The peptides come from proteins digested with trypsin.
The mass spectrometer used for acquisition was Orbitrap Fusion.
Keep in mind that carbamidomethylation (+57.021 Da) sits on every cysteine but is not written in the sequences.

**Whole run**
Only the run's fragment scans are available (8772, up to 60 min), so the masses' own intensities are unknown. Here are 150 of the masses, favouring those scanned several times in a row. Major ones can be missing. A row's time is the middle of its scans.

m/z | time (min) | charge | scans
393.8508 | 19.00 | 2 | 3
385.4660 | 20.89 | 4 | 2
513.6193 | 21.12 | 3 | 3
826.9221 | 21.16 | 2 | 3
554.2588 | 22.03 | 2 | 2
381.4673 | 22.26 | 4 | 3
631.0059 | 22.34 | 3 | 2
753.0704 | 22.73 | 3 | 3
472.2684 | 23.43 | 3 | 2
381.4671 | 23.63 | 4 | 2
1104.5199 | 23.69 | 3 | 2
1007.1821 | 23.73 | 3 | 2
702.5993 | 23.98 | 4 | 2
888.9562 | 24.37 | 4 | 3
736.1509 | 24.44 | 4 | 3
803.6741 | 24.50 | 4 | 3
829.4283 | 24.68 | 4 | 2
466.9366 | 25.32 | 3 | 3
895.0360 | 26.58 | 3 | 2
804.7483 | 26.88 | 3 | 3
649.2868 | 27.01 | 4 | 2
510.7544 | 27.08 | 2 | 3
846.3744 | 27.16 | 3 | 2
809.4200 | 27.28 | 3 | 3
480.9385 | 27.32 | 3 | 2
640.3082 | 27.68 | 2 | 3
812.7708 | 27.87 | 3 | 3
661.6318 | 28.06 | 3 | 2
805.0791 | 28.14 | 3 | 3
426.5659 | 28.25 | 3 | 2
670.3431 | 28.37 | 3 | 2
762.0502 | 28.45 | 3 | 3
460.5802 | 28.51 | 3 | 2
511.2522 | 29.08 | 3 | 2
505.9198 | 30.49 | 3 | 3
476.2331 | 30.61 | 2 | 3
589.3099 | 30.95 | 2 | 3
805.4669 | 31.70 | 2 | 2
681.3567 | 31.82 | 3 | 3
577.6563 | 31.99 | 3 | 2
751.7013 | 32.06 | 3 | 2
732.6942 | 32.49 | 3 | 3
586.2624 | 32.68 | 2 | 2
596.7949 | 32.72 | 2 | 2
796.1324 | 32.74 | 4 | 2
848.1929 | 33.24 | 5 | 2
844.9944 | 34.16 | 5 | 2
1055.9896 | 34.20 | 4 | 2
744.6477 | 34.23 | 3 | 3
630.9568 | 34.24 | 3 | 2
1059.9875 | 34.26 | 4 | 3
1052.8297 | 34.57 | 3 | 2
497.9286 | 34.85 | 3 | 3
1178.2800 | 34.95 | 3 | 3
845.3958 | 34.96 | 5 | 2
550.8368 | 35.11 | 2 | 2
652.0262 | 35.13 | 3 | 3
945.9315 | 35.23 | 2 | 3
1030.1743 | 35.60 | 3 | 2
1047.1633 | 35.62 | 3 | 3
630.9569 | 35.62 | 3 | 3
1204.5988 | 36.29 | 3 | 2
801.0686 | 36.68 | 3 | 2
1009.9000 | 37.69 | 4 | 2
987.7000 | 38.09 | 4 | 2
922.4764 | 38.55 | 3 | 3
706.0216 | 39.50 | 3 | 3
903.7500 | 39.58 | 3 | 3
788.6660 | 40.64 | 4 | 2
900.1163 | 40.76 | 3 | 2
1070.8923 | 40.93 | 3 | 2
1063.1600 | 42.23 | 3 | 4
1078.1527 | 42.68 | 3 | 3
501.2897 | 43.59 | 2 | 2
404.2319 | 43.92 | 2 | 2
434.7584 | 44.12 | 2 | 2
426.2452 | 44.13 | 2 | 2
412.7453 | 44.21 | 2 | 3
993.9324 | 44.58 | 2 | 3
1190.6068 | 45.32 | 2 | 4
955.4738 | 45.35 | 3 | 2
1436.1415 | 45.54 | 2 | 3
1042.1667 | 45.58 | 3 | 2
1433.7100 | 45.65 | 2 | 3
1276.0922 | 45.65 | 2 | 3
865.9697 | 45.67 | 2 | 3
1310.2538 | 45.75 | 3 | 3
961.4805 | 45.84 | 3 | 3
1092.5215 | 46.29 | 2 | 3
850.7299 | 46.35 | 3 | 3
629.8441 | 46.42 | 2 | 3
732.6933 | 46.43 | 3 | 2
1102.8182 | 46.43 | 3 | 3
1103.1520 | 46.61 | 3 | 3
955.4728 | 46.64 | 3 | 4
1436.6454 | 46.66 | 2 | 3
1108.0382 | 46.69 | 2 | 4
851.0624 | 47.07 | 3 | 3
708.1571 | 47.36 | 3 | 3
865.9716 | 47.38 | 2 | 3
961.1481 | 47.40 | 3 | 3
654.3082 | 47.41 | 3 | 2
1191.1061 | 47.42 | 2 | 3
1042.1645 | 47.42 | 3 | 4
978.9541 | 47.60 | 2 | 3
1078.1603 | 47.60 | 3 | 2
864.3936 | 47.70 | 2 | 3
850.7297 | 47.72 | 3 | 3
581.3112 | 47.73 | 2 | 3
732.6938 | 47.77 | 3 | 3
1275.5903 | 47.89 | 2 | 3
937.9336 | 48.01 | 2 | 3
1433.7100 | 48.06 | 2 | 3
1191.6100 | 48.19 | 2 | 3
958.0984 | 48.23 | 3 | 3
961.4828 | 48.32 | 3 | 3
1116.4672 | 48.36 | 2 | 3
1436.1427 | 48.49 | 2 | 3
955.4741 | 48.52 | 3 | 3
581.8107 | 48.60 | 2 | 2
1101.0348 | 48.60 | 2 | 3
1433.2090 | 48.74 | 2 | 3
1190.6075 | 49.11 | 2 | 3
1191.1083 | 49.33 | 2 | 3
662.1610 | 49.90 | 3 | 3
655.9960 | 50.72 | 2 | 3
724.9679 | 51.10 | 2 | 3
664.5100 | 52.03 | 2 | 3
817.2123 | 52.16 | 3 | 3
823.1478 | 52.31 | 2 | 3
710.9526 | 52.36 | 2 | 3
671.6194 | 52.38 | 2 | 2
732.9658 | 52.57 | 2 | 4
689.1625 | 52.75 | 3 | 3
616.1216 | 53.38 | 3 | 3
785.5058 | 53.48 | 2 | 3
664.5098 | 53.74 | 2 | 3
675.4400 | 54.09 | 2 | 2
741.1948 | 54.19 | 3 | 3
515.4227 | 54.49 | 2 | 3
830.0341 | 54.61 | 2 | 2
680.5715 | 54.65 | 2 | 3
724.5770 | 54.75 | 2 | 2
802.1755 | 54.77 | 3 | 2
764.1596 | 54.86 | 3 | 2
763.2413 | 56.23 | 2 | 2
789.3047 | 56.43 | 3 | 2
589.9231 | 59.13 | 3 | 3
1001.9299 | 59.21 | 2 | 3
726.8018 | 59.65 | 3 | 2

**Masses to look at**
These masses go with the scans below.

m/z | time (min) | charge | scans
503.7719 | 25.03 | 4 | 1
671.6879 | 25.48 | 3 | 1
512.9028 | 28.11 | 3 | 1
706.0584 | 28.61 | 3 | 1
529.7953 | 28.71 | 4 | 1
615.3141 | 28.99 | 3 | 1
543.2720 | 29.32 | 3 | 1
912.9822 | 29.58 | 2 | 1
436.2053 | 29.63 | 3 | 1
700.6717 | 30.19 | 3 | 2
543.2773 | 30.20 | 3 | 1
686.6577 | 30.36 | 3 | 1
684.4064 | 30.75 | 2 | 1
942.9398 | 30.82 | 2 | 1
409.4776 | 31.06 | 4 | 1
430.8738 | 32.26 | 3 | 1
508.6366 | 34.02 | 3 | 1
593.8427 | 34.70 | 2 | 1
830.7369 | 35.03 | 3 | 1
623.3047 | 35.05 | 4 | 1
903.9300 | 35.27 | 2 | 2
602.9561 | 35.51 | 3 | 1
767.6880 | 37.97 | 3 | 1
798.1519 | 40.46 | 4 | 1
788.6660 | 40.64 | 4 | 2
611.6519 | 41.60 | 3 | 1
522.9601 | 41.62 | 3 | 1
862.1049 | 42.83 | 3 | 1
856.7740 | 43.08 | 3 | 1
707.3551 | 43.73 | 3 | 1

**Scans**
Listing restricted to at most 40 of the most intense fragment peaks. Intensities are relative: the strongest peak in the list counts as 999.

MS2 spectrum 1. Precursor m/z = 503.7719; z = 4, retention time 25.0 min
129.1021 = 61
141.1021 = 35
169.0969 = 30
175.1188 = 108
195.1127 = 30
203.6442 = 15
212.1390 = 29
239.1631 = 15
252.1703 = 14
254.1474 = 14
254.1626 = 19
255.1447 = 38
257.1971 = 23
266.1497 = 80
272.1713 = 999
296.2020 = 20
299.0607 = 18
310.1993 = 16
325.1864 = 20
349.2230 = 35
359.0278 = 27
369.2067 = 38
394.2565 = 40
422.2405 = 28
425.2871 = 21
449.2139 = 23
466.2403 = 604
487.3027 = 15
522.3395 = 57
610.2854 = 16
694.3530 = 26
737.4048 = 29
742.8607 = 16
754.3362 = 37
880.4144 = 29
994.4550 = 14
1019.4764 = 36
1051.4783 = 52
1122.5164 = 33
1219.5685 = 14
Assignments: b2++ = 129.1021, int PA-CO = 141.1021, int PA = 169.0969, y1+ = 175.1188, int PP = 195.1127, y2-H2O+ = 254.1626, y2-NH3+ = 255.1447, b2+ = 257.1971, int PPA = 266.1497, y2+ = 272.1713, b6++ = 310.1993, y6++ = 369.2067, b9-H2O++ = 422.2405, int DPPR = 466.2403, b5+ = 522.3395, y6+ = 737.4048
Call: KKPPAPAGNGELDPPRDPR (very likely, 90%)

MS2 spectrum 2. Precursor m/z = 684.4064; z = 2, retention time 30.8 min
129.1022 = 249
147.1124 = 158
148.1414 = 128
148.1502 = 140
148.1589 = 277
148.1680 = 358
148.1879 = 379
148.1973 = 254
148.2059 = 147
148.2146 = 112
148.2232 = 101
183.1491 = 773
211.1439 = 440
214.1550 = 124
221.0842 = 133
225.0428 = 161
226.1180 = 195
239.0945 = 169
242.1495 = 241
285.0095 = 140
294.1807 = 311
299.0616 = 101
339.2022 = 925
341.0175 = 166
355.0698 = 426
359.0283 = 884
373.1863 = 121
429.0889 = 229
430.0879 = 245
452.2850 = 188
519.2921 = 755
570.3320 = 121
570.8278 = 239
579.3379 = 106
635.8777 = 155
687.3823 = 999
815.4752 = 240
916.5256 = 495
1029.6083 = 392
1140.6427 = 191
Assignments: y1-H2O+ = 129.1022, y1+ = 147.1124, a2+ = 183.1491, b2+ = 211.1439, int LQ-CO = 214.1550, int PQ = 226.1180, int LQ = 242.1495, y2+ = 294.1807, b3+ = 339.2022, int PQF = 373.1863, b4+ = 452.2850, y4+ = 519.2921, y10-H2O++ = 570.3320, y10-NH3++ = 570.8278, y10++ = 579.3379, y11++ = 635.8777, y6+ = 687.3823, y7+ = 815.4752, y8+ = 916.5256, y9+ = 1029.6083, y10-NH3+ = 1140.6427
Call: PLQLTKPAPQFK (near certain, 99%)

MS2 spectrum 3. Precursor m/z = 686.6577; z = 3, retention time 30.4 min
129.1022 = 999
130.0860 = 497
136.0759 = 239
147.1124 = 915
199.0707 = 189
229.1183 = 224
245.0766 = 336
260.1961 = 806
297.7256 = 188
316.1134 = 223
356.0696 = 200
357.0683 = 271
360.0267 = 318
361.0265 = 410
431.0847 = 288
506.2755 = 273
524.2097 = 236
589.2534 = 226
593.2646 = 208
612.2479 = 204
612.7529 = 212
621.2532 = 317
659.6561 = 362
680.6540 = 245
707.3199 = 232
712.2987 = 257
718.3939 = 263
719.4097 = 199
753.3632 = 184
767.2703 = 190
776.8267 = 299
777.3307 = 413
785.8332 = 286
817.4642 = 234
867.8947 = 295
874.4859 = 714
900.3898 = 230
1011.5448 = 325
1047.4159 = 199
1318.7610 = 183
Assignments: y1-H2O+ = 129.1022, y1-NH3+ = 130.0860, imm(Y) = 136.0759, y1+ = 147.1124, int EV = 229.1183, b2+ = 245.0766, y2+ = 260.1961, b3+ = 316.1134, y9++ = 506.2755, b5+ = 524.2097, b11-H2O++ = 612.2479, b11-H2O++ M+1 = 612.7529, b11++ = 621.2532, p-H2O+++ = 680.6540, b13-H2O++ = 712.2987, y6+ = 718.3939, b7-H2O+ = 767.2703, b14-H2O++ = 776.8267, b14-H2O++ M+1 = 777.3307, b14++ = 785.8332, y7+ = 817.4642, y8+ = 874.4859, y9+ = 1011.5448, b9+ = 1047.4159
Call: EDAAHNM[Oxidation]YVHGVTEVEIK (near certain, 99%)

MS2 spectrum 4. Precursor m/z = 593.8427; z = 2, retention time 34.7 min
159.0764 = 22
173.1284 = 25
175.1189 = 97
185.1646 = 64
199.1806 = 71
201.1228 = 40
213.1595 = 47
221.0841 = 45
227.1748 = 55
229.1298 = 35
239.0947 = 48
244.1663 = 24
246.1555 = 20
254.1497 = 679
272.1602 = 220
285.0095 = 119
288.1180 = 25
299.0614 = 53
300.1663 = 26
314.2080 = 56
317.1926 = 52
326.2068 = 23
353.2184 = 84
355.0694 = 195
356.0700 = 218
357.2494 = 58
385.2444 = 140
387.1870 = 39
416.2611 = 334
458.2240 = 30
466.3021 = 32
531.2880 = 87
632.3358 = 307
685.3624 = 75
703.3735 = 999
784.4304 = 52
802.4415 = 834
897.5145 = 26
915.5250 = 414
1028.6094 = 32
Assignments: b2+ = 159.0764, int SI-CO = 173.1284, y1+ = 175.1189, int LV-CO = 185.1646, int IL-CO = 199.1806, int SI = 201.1228, int LV = 213.1595, int IL = 227.1748, y2-NH3+ = 229.1298, a3+ = 244.1663, y2+ = 246.1555, b3-H2O+ = 254.1497, b3+ = 272.1602, int ATD = 288.1180, y3-NH3+ = 300.1663, int SIL = 314.2080, y3+ = 317.1926, a4+ = 357.2494, b4+ = 385.2444, int VATD = 387.1870, y4+ = 416.2611, b5-H2O+ = 466.3021, y5+ = 531.2880, y6+ = 632.3358, y7-H2O+ = 685.3624, y7+ = 703.3735, y8-H2O+ = 784.4304, y8+ = 802.4415, y9-H2O+ = 897.5145, y9+ = 915.5250, y10+ = 1028.6094
Call: ASILVATDVAAR (near certain, 99%)

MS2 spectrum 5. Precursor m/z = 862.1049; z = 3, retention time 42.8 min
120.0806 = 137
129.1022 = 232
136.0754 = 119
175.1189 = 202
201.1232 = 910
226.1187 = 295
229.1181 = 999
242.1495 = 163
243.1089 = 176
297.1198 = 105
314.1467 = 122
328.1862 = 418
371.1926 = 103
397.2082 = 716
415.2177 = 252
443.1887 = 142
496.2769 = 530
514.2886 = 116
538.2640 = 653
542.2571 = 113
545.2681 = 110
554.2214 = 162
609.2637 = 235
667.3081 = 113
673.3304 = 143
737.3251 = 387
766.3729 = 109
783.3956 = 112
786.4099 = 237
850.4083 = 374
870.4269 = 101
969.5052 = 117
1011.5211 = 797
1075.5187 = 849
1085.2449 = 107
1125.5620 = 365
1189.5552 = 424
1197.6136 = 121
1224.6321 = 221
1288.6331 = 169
Assignments: y1+ = 175.1189, a2+ = 201.1232, int PQ = 226.1187, b2+ = 229.1181, int LQ = 242.1495, int NQ = 243.1089, int ANQ = 314.1467, b3+ = 328.1862, int LQE = 371.1926, b4-H2O+ = 397.2082, b4+ = 415.2177, int QEAN = 443.1887, b5-H2O+ = 496.2769, b5+ = 514.2886, y9++ = 538.2640, y5-CH4SO+ = 545.2681, y5+ = 609.2637, y6-CH4SO+ = 673.3304, y6+ = 737.3251, y7-CH4SO+ = 786.4099, y7+ = 850.4083, y9-CH4SO+ = 1011.5211, y9+ = 1075.5187, y10-CH4SO+ = 1125.5620, y10+ = 1189.5552, b11+ = 1197.6136, y11-CH4SO+ = 1224.6321, y11+ = 1288.6331
Call: DLVSVLQEANQVVNPQLQTM[Oxidation]ADR (near certain, 99%)

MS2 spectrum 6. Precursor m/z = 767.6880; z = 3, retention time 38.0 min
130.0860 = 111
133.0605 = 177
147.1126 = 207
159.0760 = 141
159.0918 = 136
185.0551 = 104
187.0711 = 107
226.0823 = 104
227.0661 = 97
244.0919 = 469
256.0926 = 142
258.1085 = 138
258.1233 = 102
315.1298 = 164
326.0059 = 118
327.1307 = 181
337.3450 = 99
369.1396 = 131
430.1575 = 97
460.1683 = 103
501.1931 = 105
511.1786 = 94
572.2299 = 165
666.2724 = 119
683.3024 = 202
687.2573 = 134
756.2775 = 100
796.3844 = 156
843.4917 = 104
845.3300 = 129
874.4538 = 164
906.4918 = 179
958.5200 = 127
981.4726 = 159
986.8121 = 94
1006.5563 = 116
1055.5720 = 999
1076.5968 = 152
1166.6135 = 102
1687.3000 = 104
Assignments: y1-NH3+ = 130.0860, y1+ = 147.1126, int SA = 159.0760, int AD = 187.0711, b2-H2O+ = 226.0823, b2-NH3+ = 227.0661, b2+ = 244.0919, int EQ = 258.1085, b3+ = 315.1298, int PDN = 327.1307, b4+ = 430.1575, b5+ = 501.1931, b6+ = 572.2299, int PDNVEQ = 683.3024, b7+ = 687.2573, b8-H2O+ = 756.2775, y7+ = 843.4917, b9+ = 845.3300, y8+ = 958.5200, y9+ = 1055.5720, y10-NH3+ = 1166.6135
Call: DQADAADSADSAQPDNVEQLIK (near certain, 99%)

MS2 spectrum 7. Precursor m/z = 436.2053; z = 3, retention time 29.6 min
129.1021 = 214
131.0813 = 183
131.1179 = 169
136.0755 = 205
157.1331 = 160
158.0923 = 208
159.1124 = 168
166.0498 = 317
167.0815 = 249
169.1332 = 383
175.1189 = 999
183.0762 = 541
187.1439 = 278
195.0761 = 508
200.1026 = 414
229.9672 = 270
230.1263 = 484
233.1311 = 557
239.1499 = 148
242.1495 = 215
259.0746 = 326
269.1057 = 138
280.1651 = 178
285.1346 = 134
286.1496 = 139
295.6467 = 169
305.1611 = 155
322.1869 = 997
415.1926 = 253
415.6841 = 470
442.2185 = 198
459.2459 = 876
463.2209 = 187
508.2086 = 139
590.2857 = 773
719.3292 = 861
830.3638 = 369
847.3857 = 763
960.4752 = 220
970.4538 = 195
Assignments: y1-NH3+ = 158.0923, y1+ = 175.1189, b2-NH3+ = 183.0762, b2+ = 200.1026, y3++ = 230.1263, int LQ = 242.1495, int MH = 269.1057, int HF = 285.1346, y4++ = 295.6467, y2-NH3+ = 305.1611, y2+ = 322.1869, y6-H2O++ = 415.1926, y6-NH3++ = 415.6841, y3+ = 459.2459, y4+ = 590.2857, y5+ = 719.3292, y6+ = 847.3857, y7+ = 960.4752
Call: AQM[Oxidation]LQEMHFR (near certain, 99%)

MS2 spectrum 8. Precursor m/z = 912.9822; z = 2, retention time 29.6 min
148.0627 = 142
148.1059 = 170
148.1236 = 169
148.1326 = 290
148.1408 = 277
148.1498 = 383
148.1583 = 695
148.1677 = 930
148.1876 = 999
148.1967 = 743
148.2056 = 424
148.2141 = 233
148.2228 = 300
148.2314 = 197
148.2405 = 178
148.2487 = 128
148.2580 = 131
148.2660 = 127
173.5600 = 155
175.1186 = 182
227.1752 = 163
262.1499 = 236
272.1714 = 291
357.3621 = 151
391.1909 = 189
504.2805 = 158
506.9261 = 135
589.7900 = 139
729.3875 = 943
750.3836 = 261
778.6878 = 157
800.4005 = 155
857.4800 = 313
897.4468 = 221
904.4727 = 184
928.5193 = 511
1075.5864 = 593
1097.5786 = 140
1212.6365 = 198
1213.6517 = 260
Assignments: y1+ = 175.1186, b2+ = 227.1752, y2+ = 262.1499, y3+ = 391.1909, y4+ = 504.2805, y6+ = 729.3875, b6+ = 750.3836, y7+ = 857.4800, b7+ = 897.4468, p-NH3++ = 904.4727, y8+ = 928.5193, y9+ = 1075.5864, y10+ = 1212.6365
Call: LLEQEHFAKPQIESR (near certain, 99%)

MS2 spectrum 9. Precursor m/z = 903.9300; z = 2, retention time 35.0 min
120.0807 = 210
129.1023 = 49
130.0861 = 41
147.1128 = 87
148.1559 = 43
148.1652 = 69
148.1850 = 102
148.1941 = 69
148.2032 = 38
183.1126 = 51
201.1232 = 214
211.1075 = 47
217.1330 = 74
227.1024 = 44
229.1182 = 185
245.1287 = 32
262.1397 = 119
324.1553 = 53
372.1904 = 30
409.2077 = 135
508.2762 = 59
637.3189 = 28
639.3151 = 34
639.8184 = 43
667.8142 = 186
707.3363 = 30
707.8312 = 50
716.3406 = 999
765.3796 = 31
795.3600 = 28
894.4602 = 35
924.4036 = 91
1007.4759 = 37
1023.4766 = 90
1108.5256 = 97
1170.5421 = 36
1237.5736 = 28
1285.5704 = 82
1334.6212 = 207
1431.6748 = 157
Assignments: imm(F) = 120.0807, y1-H2O+ = 129.1023, y1-NH3+ = 130.0861, y1+ = 147.1128, a2+ = 201.1232, b2-H2O+ = 211.1075, int FP-CO = 217.1330, int PE = 227.1024, b2+ = 229.1182, int FP = 245.1287, y2+ = 262.1397, int PPE = 324.1553, y3+ = 409.2077, y4+ = 508.2762, y5+ = 637.3189, y11++ = 667.8142, y12-H2O++ = 707.3363, y12-NH3++ = 707.8312, y12++ = 716.3406, y6+ = 765.3796, y8+ = 1007.4759, y9+ = 1108.5256, b10+ = 1170.5421, y10+ = 1237.5736, y11+ = 1334.6212, y12+ = 1431.6748
Call: EVFPPETNQQEVFDK (near certain, 99%)

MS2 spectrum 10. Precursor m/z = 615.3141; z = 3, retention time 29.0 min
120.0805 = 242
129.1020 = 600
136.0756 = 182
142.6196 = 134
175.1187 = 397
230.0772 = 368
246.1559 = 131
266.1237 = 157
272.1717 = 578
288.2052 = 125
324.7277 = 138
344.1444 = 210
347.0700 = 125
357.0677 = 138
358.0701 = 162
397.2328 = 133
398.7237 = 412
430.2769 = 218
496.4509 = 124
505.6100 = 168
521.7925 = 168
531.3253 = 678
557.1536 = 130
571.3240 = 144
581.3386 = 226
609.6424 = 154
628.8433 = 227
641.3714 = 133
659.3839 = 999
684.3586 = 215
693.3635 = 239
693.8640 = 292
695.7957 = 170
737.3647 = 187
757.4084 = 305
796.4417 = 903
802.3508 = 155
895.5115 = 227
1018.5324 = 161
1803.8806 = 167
Assignments: imm(F) = 120.0805, y1+ = 175.1187, b2+ = 230.0772, y2+ = 246.1559, int HQ = 266.1237, int EDV = 344.1444, y7++ = 398.7237, y4+ = 430.2769, y9++ = 521.7925, y5+ = 531.3253, y10++ = 571.3240, p-NH3+++ = 609.6424, y11++ = 628.8433, y6-H2O+ = 641.3714, y6+ = 659.3839, y12-H2O++ = 684.3586, y12++ = 693.3635, y12++ M+1 = 693.8640, y13++ = 757.4084, y7+ = 796.4417, b7+ = 802.3508, y8+ = 895.5115
Call: NDTKEDVFVHQTAIAR (near certain, 99%)

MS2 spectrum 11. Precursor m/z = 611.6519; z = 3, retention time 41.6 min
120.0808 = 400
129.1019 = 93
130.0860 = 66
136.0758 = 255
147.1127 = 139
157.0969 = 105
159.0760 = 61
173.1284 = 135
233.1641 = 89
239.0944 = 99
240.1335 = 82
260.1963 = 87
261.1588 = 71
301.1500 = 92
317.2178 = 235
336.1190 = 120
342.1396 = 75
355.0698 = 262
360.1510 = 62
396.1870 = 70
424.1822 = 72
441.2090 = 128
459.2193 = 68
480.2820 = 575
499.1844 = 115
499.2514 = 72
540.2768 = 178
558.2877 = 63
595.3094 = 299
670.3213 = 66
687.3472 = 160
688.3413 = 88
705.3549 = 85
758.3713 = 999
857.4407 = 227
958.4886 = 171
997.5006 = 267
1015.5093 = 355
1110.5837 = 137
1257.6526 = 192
Assignments: imm(F) = 120.0808, a2+ = 129.1019, y1-NH3+ = 130.0860, imm(Y) = 136.0758, y1+ = 147.1127, b2+ = 157.0969, int GT = 159.0760, int FL-CO = 233.1641, b3-H2O+ = 240.1335, y2+ = 260.1963, int FL = 261.1588, int NSV = 301.1500, y3+ = 317.2178, int DYG = 336.1190, int GTNS = 360.1510, b5-H2O+ = 441.2090, b5+ = 459.2193, y4+ = 480.2820, int YDYG = 499.1844, y9-H2O++ = 499.2514, b6-H2O+ = 540.2768, b6+ = 558.2877, y5+ = 595.3094, b7-H2O+ = 687.3472, b7+ = 705.3549, y6+ = 758.3713, y7+ = 857.4407, y8+ = 958.4886, y9-H2O+ = 997.5006, y9+ = 1015.5093, y10-H2O+ = 1110.5837, y11-H2O+ = 1257.6526
Call: VGTNSVFLGTVYDYGIK (near certain, 99%)

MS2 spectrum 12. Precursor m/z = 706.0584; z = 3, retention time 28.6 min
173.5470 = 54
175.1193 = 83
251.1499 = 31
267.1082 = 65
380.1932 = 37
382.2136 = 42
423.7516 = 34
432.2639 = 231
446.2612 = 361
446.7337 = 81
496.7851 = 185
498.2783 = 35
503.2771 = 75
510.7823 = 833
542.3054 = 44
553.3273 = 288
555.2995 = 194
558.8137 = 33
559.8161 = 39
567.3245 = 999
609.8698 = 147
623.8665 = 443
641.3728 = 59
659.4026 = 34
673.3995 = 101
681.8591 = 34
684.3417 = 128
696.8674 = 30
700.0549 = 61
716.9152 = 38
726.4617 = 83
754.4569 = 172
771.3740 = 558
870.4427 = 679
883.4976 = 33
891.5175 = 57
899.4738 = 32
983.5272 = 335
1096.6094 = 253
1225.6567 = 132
Assignments: y1+ = 175.1193, int IH = 251.1499, int HE = 267.1082, int IHE = 380.1932, b7++ = 446.2612, y4+ = 498.2783, b8++ = 510.7823, b4+ = 542.3054, y5+ = 555.2995, b9-NH3++ = 558.8137, b9++ = 567.3245, b10++ = 623.8665, b5+ = 641.3728, b11++ = 673.3995, y12++ = 681.8591, y6+ = 684.3417, p-H2O+++ = 700.0549, b12++ = 716.9152, a6+ = 726.4617, b6+ = 754.4569, y7+ = 771.3740, y8+ = 870.4427, b7+ = 891.5175, y9+ = 983.5272, y10+ = 1096.6094, y11+ = 1225.6567
Call: KRQEVIHELIVSEGSHVR (near certain, 99%)

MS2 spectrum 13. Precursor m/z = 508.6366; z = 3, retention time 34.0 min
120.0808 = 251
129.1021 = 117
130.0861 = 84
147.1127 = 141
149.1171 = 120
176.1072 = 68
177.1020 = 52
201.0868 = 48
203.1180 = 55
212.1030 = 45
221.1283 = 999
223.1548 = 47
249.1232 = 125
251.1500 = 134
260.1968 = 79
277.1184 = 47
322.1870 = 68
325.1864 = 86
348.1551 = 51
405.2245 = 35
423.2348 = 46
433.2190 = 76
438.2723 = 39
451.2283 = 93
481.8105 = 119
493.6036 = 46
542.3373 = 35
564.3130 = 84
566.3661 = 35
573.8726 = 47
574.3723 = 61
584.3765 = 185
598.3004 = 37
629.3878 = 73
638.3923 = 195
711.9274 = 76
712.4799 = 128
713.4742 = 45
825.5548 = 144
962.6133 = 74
Assignments: imm(F) = 120.0808, y1-H2O+ = 129.1021, y1-NH3+ = 130.0861, y1+ = 147.1127, int EA = 201.0868, int PN = 212.1030, a2+ = 221.1283, int LH-CO = 223.1548, b2+ = 249.1232, int LH = 251.1500, y2+ = 260.1968, int FE = 277.1184, int ALH = 322.1870, int PNL = 325.1864, int FEA = 348.1551, int PNLL = 438.2723, int EALH = 451.2283, y8++ = 481.8105, y10++ = 573.8726, y10++ M+1 = 574.3723, y5+ = 584.3765, y11-H2O++ = 629.3878, y11++ = 638.3923, y12++ = 711.9274, y7+ = 825.5548, y8+ = 962.6133
Call: TFEALHLKPNLLK (near certain, 99%)

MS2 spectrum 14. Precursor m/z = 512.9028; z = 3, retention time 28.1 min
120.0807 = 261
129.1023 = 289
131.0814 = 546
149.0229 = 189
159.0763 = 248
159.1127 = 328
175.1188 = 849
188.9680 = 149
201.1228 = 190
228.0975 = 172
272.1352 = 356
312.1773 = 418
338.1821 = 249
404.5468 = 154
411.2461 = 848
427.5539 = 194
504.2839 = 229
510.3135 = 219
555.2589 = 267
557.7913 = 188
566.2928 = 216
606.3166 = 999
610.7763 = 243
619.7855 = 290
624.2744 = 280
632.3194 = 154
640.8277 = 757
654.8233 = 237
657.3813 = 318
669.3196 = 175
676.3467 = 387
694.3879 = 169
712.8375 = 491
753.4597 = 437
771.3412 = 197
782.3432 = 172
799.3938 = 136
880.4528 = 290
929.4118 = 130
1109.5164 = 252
Assignments: imm(F) = 120.0807, a2+ = 131.0814, b2+ = 159.0763, y1+ = 175.1188, b3-H3PO4+ = 228.0975, int RD = 272.1352, y2+ = 312.1773, y10+++ = 404.5468, y3+ = 411.2461, y4+ = 510.3135, y9++ = 557.7913, y10++ = 606.3166, y11-H3PO4++ = 640.8277, y5+ = 657.3813, y12-H3PO4++ = 676.3467, b8-H3PO4+ = 782.3432, b9-H3PO4+ = 929.4118
Call: SAS[Phospho]PARDDFVVHR (near certain, 99%)

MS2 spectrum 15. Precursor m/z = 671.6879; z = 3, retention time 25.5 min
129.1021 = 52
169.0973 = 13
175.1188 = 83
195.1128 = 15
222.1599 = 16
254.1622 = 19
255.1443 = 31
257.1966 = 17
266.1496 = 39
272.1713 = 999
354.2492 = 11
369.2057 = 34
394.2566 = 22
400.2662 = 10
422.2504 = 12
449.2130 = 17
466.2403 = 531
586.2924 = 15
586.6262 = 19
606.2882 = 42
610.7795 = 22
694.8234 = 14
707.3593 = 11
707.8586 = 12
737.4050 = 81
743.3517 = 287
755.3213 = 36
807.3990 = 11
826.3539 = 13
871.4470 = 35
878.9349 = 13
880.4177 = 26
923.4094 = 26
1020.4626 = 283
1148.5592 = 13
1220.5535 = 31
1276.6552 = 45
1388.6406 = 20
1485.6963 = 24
Compared with scan 1, this peptide measures about 0.98 Da heavier. Shared peaks include scan 1's b2+, b2++, y1+, y2+, y6+ and y6++.
Assignments: b2++ = 129.1021, int PA = 169.0973, y1+ = 175.1188, int PP = 195.1128, y2-H2O+ = 254.1622, y2-NH3+ = 255.1443, b2+ = 257.1966, int PPA = 266.1496, y2+ = 272.1713, b3+ = 354.2492, y6++ = 369.2057, int DPPR = 466.2403, y17+++ = 586.2924, y17+++ M+1 = 586.6262, y6+ = 737.4050, b17++ = 871.4470, y17++ = 878.9349, b13+ = 1276.6552
Call: KKPPAPAGN[Deamidated]GELDPPRDPR (toss-up, 55%)

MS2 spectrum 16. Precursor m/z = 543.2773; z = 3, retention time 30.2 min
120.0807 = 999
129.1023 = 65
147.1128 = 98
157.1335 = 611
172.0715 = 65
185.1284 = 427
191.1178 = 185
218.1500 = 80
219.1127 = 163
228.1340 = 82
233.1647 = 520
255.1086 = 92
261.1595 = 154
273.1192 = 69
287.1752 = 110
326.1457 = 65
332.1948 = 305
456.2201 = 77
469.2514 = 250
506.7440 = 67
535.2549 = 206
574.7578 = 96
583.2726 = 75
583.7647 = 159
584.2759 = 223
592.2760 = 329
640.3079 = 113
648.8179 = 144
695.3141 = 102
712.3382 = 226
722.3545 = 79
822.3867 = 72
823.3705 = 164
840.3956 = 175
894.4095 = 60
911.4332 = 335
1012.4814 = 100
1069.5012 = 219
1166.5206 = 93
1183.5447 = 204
Assignments: imm(F) = 120.0807, y1-H2O+ = 129.1023, y1+ = 147.1128, a2+ = 157.1335, int NG = 172.0715, b2+ = 185.1284, int AF-CO = 191.1178, y2+ = 218.1500, int AF = 219.1127, int LN = 228.1340, int FL-CO = 233.1647, int NGT-H2O = 255.1086, int FL = 261.1595, int NGT = 273.1192, b3+ = 332.1948, y8++ = 456.2201, y4+ = 469.2514, y9++ = 506.7440, y10++ = 535.2549, y11-H2O++ = 583.2726, y11-NH3++ = 583.7647, y5+ = 584.2759, y11++ = 592.2760, b12-NH3++ = 640.3079, b12++ = 648.8179, y6-NH3+ = 695.3141, y6+ = 712.3382, y13++ = 722.3545, y7-H2O+ = 822.3867, y7-NH3+ = 823.3705, y7+ = 840.3956, y8-NH3+ = 894.4095, y8+ = 911.4332, y9+ = 1012.4814, y10+ = 1069.5012, y11-NH3+ = 1166.5206, y11+ = 1183.5447
Call: LAFLNGTAQQDHNAK (near certain, 99%)

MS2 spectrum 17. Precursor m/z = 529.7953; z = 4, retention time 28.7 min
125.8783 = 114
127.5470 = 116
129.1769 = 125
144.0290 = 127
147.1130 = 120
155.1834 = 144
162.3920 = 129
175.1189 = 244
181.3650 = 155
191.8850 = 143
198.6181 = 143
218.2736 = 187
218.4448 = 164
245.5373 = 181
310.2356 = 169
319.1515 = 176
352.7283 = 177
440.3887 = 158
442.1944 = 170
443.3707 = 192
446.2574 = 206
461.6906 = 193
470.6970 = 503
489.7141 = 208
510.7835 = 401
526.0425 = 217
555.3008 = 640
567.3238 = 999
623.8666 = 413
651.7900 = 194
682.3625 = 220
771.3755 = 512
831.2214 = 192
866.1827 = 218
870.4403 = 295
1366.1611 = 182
The same neutral mass as scan 12, in a different charge state and at about the same time. Recurring here: that scan's b7++, b8++, b9++, b10++, y1+, y5+, y7+ and y8+.
Assignments: y1+ = 175.1189, b3-NH3++ = 198.6181, b7++ = 446.2574, b8++ = 510.7835, y5+ = 555.3008, b9++ = 567.3238, b10++ = 623.8666, y7+ = 771.3755, y8+ = 870.4403
Call: KRQEVIHELIVSEGSHVR (very likely, 90%)

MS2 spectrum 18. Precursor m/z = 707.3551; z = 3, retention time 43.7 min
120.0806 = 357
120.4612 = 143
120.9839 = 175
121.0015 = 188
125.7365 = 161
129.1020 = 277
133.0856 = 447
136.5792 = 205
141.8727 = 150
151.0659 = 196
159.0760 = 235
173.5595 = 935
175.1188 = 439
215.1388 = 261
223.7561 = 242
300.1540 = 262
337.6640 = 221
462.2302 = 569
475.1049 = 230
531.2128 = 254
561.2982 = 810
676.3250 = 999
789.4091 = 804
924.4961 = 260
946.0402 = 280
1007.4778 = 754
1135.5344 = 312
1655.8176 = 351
Assignments: a2+ = 159.0760, y1+ = 175.1188, int TI = 215.1388, b3+ = 300.1540, y4+ = 462.2302, y5+ = 561.2982, y6+ = 676.3250, y7+ = 789.4091, y9+ = 1007.4778, y10+ = 1135.5344
Call: DAIQTIETIQSMIDVSAER (very likely, 90%)

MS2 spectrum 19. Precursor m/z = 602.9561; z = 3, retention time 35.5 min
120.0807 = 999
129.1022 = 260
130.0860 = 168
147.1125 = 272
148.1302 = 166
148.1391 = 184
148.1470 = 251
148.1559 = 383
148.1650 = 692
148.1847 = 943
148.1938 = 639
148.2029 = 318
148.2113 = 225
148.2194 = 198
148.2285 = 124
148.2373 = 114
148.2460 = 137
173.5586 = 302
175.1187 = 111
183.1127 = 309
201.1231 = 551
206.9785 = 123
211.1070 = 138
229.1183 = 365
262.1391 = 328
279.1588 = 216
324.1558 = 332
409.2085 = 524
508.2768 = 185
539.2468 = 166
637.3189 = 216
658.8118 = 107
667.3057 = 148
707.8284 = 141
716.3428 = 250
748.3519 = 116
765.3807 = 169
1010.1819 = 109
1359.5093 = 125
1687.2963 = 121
Same neutral mass as scan 9, in a different charge state. Shared peaks include scan 9's b2+, y1+, y2+, y3+, y4+, y5+, y6+ and y12++.
Assignments: imm(F) = 120.0807, y1-H2O+ = 129.1022, y1-NH3+ = 130.0860, y1+ = 147.1125, a2+ = 201.1231, b2-H2O+ = 211.1070, b2+ = 229.1183, y2+ = 262.1391, int PPE = 324.1558, y3+ = 409.2085, y4+ = 508.2768, int PPETN = 539.2468, y5+ = 637.3189, y11-H2O++ = 658.8118, int PPETNQ = 667.3057, y12-NH3++ = 707.8284, y12++ = 716.3428, y6-NH3+ = 748.3519, y6+ = 765.3807
Call: EVFPPETNQQEVFDK (near certain, 99%)

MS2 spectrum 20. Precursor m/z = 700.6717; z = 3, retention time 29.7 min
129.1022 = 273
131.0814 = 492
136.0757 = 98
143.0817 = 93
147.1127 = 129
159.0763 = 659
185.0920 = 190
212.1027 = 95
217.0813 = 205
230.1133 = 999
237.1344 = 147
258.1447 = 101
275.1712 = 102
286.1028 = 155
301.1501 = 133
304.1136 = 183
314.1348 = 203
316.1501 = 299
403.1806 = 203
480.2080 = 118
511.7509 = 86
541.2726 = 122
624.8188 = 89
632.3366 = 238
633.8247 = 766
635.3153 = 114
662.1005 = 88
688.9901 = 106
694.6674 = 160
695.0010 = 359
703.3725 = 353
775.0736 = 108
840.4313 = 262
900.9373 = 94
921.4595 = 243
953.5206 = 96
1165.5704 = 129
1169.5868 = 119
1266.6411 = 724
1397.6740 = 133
Assignments: y1-H2O+ = 129.1022, a2+ = 131.0814, int AA = 143.0817, y1+ = 147.1127, b2+ = 159.0763, b3-H2O+ = 212.1027, int SE = 217.0813, b3+ = 230.1133, y2-NH3+ = 258.1447, y2+ = 275.1712, int SSE-H2O = 286.1028, b4+ = 301.1501, int SSE = 304.1136, int PTD = 314.1348, int SEV = 316.1501, int SSEV = 403.1806, y12-H2O++ = 624.8188, y6+ = 632.3366, y12++ = 633.8247, int PTDLHA = 635.3153, p-H2O+++ = 694.6674, p-NH3+++ = 695.0010, y7+ = 703.3725, y8+ = 840.4313, y9+ = 953.5206, y11+ = 1169.5868, y12+ = 1266.6411, y13+ = 1397.6740
Call: SAAASSEVMPTDLHAAQSAQK (near certain, 99%)

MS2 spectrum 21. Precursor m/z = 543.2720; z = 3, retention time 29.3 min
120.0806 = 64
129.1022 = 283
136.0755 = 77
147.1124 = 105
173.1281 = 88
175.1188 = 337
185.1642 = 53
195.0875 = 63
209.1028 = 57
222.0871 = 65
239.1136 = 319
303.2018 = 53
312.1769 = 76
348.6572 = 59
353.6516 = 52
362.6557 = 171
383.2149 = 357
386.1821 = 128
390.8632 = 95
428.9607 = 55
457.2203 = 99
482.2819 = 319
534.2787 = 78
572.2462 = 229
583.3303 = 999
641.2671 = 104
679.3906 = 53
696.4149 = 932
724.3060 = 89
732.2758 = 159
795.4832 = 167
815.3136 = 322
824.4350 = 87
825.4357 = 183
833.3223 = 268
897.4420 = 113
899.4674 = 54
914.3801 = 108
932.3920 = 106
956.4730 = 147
Assignments: imm(F) = 120.0806, y1+ = 175.1188, int AH = 209.1028, b2+ = 239.1136, y2+ = 312.1769, y3+ = 383.2149, b3+ = 386.1821, b4+ = 457.2203, y4+ = 482.2819, b5+ = 572.2462, y5+ = 583.3303, y6-NH3+ = 679.3906, y6+ = 696.4149, b6+ = 732.2758, y7+ = 795.4832, b7-H2O+ = 815.3136, b7+ = 833.3223, b8-H2O+ = 914.3801, b8+ = 932.3920
Call: THFADCTVITVAHR (near certain, 99%)

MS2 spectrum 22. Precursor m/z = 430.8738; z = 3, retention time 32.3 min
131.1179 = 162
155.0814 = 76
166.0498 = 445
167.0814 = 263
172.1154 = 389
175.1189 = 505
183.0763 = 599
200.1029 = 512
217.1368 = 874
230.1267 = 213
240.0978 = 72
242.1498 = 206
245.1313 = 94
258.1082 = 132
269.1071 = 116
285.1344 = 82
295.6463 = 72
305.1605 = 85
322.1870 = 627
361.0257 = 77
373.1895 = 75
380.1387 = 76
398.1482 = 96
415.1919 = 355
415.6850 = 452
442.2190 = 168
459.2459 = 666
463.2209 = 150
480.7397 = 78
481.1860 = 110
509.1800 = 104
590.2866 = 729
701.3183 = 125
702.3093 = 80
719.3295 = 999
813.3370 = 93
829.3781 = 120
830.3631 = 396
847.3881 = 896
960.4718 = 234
Compared with scan 7, this peptide measures about 15.99 Da lighter. The peaks in common include scan 7's y2+, y3+, y3++, y4+, y4++, y5+, y6+ and y7+.
Assignments: y1+ = 175.1189, b2-NH3+ = 183.0763, b2+ = 200.1029, int ML-CO = 217.1368, y3++ = 230.1267, int QE-H2O = 240.0978, int LQ = 242.1498, int ML = 245.1313, int QE = 258.1082, int MH = 269.1071, int HF = 285.1344, y4++ = 295.6463, y2-NH3+ = 305.1605, y2+ = 322.1870, int QML = 373.1895, int EMH-H2O = 380.1387, int EMH = 398.1482, y6-H2O++ = 415.1919, y6-NH3++ = 415.6850, y3-NH3+ = 442.2190, y3+ = 459.2459, y7++ = 480.7397, y4+ = 590.2866, y5-NH3+ = 702.3093, y5+ = 719.3295, y6-H2O+ = 829.3781, y6-NH3+ = 830.3631, y6+ = 847.3881, y7+ = 960.4718
Call: AQMLQEMHFR (near certain, 99%)

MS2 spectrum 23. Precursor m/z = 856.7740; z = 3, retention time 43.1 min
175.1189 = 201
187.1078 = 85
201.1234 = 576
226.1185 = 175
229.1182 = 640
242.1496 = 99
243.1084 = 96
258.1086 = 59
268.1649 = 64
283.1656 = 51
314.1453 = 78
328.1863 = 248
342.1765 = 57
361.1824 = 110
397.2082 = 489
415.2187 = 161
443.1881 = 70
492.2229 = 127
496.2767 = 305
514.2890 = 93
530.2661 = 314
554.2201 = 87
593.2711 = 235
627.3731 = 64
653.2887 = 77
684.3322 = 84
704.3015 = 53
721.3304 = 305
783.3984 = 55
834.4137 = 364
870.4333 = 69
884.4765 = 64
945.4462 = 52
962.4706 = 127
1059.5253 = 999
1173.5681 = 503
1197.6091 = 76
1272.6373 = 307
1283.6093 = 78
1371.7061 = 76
Relative to scan 5, the neutral mass is about 15.99 Da lighter. The peaks in common include scan 5's b2+, b3+, b4+, b5+, b11+ and y1+. Shifted by that mass, divided by the ion's charge: that scan's y5+ to 593.2711, y6+ to 721.3304, y7+ to 834.4137, y9+ to 1059.5253, y9++ to 530.2661.
Assignments: y1+ = 175.1189, int VS = 187.1078, a2+ = 201.1234, int PQ = 226.1185, b2+ = 229.1182, int LQ = 242.1496, int NQ = 243.1084, int QE = 258.1086, int ANQ = 314.1453, b3+ = 328.1863, int NQV = 342.1765, y3+ = 361.1824, b4-H2O+ = 397.2082, b4+ = 415.2187, int QEAN = 443.1881, y4+ = 492.2229, b5-H2O+ = 496.2767, b5+ = 514.2890, y9++ = 530.2661, y5+ = 593.2711, b6+ = 627.3731, y6-NH3+ = 704.3015, y6+ = 721.3304, y7+ = 834.4137, b8+ = 884.4765, y8-NH3+ = 945.4462, y8+ = 962.4706, y9+ = 1059.5253, y10+ = 1173.5681, b11+ = 1197.6091, y11+ = 1272.6373, y12+ = 1371.7061
Call: DLVSVLQEANQVVNPQLQTMADR (near certain, 99%)

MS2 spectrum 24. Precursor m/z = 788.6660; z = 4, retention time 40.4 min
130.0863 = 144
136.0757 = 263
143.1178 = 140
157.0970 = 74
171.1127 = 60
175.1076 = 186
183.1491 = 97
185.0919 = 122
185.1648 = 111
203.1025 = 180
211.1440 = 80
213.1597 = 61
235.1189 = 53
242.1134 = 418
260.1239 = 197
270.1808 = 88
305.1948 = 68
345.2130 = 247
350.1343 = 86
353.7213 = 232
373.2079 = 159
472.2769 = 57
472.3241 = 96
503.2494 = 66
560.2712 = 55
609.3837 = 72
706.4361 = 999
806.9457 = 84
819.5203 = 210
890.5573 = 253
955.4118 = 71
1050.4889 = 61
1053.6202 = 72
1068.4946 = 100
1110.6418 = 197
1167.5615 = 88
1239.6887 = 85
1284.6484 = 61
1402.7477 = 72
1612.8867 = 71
Assignments: imm(Y) = 136.0757, int GI-CO = 143.1178, int GV = 157.0970, int GI = 171.1127, a2+ = 175.1076, int PI-CO = 183.1491, b2-H2O+ = 185.0919, int IV-CO = 185.1648, b2+ = 203.1025, int PI = 211.1440, int IV = 213.1597, int PH = 235.1189, b3-H2O+ = 242.1134, b3+ = 260.1239, int GIV = 270.1808, y5++ = 305.1948, a4+ = 345.2130, int YEG = 350.1343, y6++ = 353.7213, b4+ = 373.2079, b5+ = 472.2769, y4+ = 472.3241, int PIYE = 503.2494, int PIYEG = 560.2712, y5+ = 609.3837, y6+ = 706.4361, y14++ = 806.9457, y7+ = 819.5203, y8+ = 890.5573, y9+ = 1053.6202, y10+ = 1110.6418, y11+ = 1239.6887, y12+ = 1402.7477, y14+ = 1612.8867
Call: TTGIVLDSGDGVSHTVPIYEGYALPHAILR (very likely, 90%)

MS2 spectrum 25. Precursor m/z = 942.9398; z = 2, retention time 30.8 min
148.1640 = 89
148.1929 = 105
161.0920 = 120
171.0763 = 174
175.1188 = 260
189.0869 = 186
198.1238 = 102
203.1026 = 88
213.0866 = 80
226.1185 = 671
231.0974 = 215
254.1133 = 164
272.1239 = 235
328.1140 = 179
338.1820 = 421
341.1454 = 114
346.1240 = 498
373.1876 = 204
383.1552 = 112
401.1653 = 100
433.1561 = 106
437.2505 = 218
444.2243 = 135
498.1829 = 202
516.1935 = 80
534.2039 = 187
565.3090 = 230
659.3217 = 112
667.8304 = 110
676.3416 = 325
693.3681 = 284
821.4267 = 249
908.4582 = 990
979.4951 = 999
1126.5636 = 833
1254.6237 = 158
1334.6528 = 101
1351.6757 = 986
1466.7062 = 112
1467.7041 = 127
Assignments: a2+ = 161.0920, b2-H2O+ = 171.0763, y1+ = 175.1188, b2+ = 189.0869, int PQ-CO = 198.1238, int TE-CO = 203.1026, int DP = 213.0866, int PQ = 226.1185, int TE = 231.0974, b3-H2O+ = 272.1239, int TED-H2O = 328.1140, y2+ = 338.1820, int DPQ = 341.1454, int TED = 346.1240, int PQF = 373.1876, b4-H2O+ = 401.1653, int STED = 433.1561, y3+ = 437.2505, int PQFA = 444.2243, b5-H2O+ = 516.1935, b5+ = 534.2039, y4+ = 565.3090, y11-NH3++ = 667.8304, y11++ = 676.3416, y5+ = 693.3681, y6+ = 821.4267, y7+ = 908.4582, y8+ = 979.4951, y9+ = 1126.5636, y10+ = 1254.6237, y11-NH3+ = 1334.6528, y11+ = 1351.6757, y12+ = 1466.7062, y12+ M+1 = 1467.7041
Call: TSTEDPQFASQQQVYR (near certain, 99%)

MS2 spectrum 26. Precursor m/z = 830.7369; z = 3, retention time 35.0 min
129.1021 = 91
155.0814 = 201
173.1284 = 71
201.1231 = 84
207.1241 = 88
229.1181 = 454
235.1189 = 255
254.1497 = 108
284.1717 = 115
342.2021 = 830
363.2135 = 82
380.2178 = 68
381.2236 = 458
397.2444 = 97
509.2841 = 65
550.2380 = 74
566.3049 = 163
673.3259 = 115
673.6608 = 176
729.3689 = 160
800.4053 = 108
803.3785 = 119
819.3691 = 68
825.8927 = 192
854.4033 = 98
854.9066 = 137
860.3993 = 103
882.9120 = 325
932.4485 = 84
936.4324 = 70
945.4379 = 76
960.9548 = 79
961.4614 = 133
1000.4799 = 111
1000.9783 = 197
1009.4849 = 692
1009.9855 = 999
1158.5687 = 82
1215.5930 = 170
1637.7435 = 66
Assignments: y1-H2O+ = 129.1021, int PG = 155.0814, a2+ = 201.1231, int PH-CO = 207.1241, b2+ = 229.1181, int PH = 235.1189, int PGV = 254.1497, y2+ = 284.1717, b3+ = 342.2021, y3-H2O+ = 363.2135, y3+ = 381.2236, y5+ = 509.2841, y6+ = 566.3049, y7+ = 729.3689, y8+ = 800.4053, y17++ = 825.8927, y18++ = 854.4033, y18++ M+1 = 854.9066, y19++ = 882.9120, y20++ = 932.4485, y21++ = 960.9548, y21++ M+1 = 961.4614, y22-H2O++ = 1000.4799, y22-NH3++ = 1000.9783, y22++ = 1009.4849, y22++ M+1 = 1009.9855, y11+ = 1158.5687, y12+ = 1215.5930
Call: LDLMPGVGGPGSGHGPNFAYGGAPHK (near certain, 99%)

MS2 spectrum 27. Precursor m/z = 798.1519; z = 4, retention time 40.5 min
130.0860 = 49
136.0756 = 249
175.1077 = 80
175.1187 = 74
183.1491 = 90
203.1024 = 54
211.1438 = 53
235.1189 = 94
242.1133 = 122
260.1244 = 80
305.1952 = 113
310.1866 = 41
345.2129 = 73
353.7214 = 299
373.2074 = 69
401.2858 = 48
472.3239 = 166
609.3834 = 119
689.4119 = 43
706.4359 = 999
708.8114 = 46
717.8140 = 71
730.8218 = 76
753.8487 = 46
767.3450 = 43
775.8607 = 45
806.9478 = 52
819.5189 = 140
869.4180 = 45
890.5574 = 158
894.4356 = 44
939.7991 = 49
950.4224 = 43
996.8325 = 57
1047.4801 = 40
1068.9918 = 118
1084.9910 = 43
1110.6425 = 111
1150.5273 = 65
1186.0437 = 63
Assignments: imm(Y) = 136.0756, a2+ = 175.1077, y1+ = 175.1187, int PI-CO = 183.1491, b2+ = 203.1024, int PI = 211.1438, int PH = 235.1189, b3-H2O+ = 242.1133, b3+ = 260.1244, y5++ = 305.1952, a4+ = 345.2129, y6++ = 353.7214, b4+ = 373.2074, y3+ = 401.2858, y4+ = 472.3239, y5+ = 609.3834, y6-NH3+ = 689.4119, y6+ = 706.4359, b15-H2O++ = 730.8218, y14++ = 806.9478, y7+ = 819.5189, y8+ = 890.5574, b18++ = 894.4356, y26+++ = 939.7991, b21++ = 1068.9918, y10+ = 1110.6425, b22++ = 1150.5273, b23++ = 1186.0437
Call: TTGIVLDSGDGVSHTVPIYEGYALPHAILR + a calcium ion in place of two protons (+37.947 Da) (site open) (toss-up, 40%)

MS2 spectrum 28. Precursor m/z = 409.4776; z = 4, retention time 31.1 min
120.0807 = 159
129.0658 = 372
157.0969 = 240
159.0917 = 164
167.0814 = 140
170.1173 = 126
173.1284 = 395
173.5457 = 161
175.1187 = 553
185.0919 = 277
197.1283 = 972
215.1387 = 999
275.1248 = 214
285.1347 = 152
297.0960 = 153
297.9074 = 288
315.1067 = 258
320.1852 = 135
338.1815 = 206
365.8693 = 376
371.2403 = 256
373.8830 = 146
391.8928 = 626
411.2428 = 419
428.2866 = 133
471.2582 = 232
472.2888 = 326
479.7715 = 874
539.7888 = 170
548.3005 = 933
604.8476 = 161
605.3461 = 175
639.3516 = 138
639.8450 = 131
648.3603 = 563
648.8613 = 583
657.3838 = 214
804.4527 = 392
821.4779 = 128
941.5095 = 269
Assignments: imm(F) = 120.0807, int PS-CO = 157.0969, int PS-H2O = 167.0814, y1+ = 175.1187, int PS = 185.0919, int PV = 197.1283, a2+ = 215.1387, int HH = 275.1248, int HF = 285.1347, y7+++ = 320.1852, int SIH = 338.1815, y8+++ = 365.8693, y3+ = 371.2403, y6++ = 411.2428, y7-NH3++ = 471.2582, y7++ = 479.7715, y8-NH3++ = 539.7888, y8++ = 548.3005, y9++ = 604.8476, y9++ M+1 = 605.3461, y10-H2O++ = 639.3516, y10-NH3++ = 639.8450, y10++ = 648.3603, y10++ M+1 = 648.8613, y5-NH3+ = 657.3838, y6-NH3+ = 804.4527, y6+ = 821.4779, y7-NH3+ = 941.5095
Call: EIPSIHHFFRPVR (near certain, 99%)

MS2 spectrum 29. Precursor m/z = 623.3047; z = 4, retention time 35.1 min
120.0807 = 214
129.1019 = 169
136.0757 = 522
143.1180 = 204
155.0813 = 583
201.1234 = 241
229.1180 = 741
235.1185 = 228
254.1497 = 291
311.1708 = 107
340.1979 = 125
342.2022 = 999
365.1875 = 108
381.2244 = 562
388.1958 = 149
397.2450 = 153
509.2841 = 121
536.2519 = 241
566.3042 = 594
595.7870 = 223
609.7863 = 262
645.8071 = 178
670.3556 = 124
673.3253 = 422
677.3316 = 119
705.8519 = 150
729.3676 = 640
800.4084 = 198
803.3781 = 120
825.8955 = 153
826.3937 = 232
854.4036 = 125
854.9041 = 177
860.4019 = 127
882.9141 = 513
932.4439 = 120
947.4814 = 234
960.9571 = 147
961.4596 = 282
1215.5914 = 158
The same neutral mass as scan 26, in a different charge state and at about the same time. The peaks in common include that scan's y7+, y8+, y12+, y17++, y18++, y19++, y20++ and y21++.
Assignments: imm(F) = 120.0807, y1-H2O+ = 129.1019, imm(Y) = 136.0757, int PG = 155.0813, a2+ = 201.1234, b2+ = 229.1180, int PH = 235.1185, int PGV = 254.1497, int PGVG = 311.1708, b3+ = 342.2022, y7++ = 365.1875, y3+ = 381.2244, y5+ = 509.2841, y6+ = 566.3042, y22+++ = 673.3253, y7+ = 729.3676, y8+ = 800.4084, y17++ = 825.8955, y17++ M+1 = 826.3937, y18++ = 854.4036, y18++ M+1 = 854.9041, y19++ = 882.9141, y20++ = 932.4439, y9+ = 947.4814, y21++ = 960.9571, y21++ M+1 = 961.4596, y12+ = 1215.5914
Call: LDLMPGVGGPGSGHGPNFAYGGAPHK (near certain, 99%)

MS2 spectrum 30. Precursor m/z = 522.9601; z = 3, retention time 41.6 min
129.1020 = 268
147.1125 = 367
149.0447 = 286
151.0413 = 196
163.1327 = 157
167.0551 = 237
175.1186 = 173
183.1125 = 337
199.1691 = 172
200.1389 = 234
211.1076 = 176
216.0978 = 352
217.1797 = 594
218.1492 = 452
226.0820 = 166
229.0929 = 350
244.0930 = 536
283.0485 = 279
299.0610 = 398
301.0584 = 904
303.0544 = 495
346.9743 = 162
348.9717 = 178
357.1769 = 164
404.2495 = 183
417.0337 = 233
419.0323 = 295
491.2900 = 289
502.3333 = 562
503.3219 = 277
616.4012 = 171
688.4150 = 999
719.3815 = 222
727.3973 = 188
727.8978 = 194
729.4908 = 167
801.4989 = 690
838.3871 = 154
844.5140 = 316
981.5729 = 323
Assignments: y1-H2O+ = 129.1020, y1+ = 147.1125, a2+ = 200.1389, b2-NH3+ = 211.1076, y2+ = 218.1492, y4+ = 404.2495, y9++ = 491.2900, y5+ = 503.3219, y6+ = 616.4012, y13++ = 727.3973, y13++ M+1 = 727.8978, y7+ = 729.4908, b7+ = 838.3871, y8+ = 844.5140, y9+ = 981.5729
Call: LNNMLHDLIVSVAK (near certain, 99%)

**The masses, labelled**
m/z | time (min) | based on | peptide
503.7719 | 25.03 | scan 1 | KKPPAPAGNGELDPPRDPR
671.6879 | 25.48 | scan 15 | KKPPAPAGN[Deamidated]GELDPPRDPR (uncertain)
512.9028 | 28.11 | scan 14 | SAS[Phospho]PARDDFVVHR
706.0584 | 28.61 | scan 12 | KRQEVIHELIVSEGSHVR
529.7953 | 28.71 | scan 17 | KRQEVIHELIVSEGSHVR
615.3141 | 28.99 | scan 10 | NDTKEDVFVHQTAIAR
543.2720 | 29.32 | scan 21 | THFADCTVITVAHR
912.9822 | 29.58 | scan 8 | LLEQEHFAKPQIESR
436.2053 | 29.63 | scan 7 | AQM[Oxidation]LQEMHFR
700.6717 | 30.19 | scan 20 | SAAASSEVMPTDLHAAQSAQK
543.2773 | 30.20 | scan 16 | LAFLNGTAQQDHNAK
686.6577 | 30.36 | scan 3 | EDAAHNM[Oxidation]YVHGVTEVEIK
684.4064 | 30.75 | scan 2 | PLQLTKPAPQFK
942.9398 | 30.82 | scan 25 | TSTEDPQFASQQQVYR
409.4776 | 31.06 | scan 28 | EIPSIHHFFRPVR
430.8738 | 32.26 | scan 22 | AQMLQEMHFR
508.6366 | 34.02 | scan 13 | TFEALHLKPNLLK
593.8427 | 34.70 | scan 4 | ASILVATDVAAR
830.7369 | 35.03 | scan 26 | LDLMPGVGGPGSGHGPNFAYGGAPHK
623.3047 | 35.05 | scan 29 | LDLMPGVGGPGSGHGPNFAYGGAPHK
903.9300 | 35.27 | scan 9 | EVFPPETNQQEVFDK
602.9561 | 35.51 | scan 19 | EVFPPETNQQEVFDK
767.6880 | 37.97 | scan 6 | DQADAADSADSAQPDNVEQLIK
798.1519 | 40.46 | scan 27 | TTGIVLDSGDGVSHTVPIYEGYALPHAILR plus a calcium ion in place of two protons (+37.947 Da), site not determined (only a guess)
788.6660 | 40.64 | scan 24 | TTGIVLDSGDGVSHTVPIYEGYALPHAILR
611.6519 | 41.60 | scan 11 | VGTNSVFLGTVYDYGIK
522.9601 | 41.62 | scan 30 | LNNMLHDLIVSVAK
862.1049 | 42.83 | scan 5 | DLVSVLQEANQVVNPQLQTM[Oxidation]ADR
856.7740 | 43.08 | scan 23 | DLVSVLQEANQVVNPQLQTMADR
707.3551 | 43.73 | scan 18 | DAIQTIETIQSMIDVSAER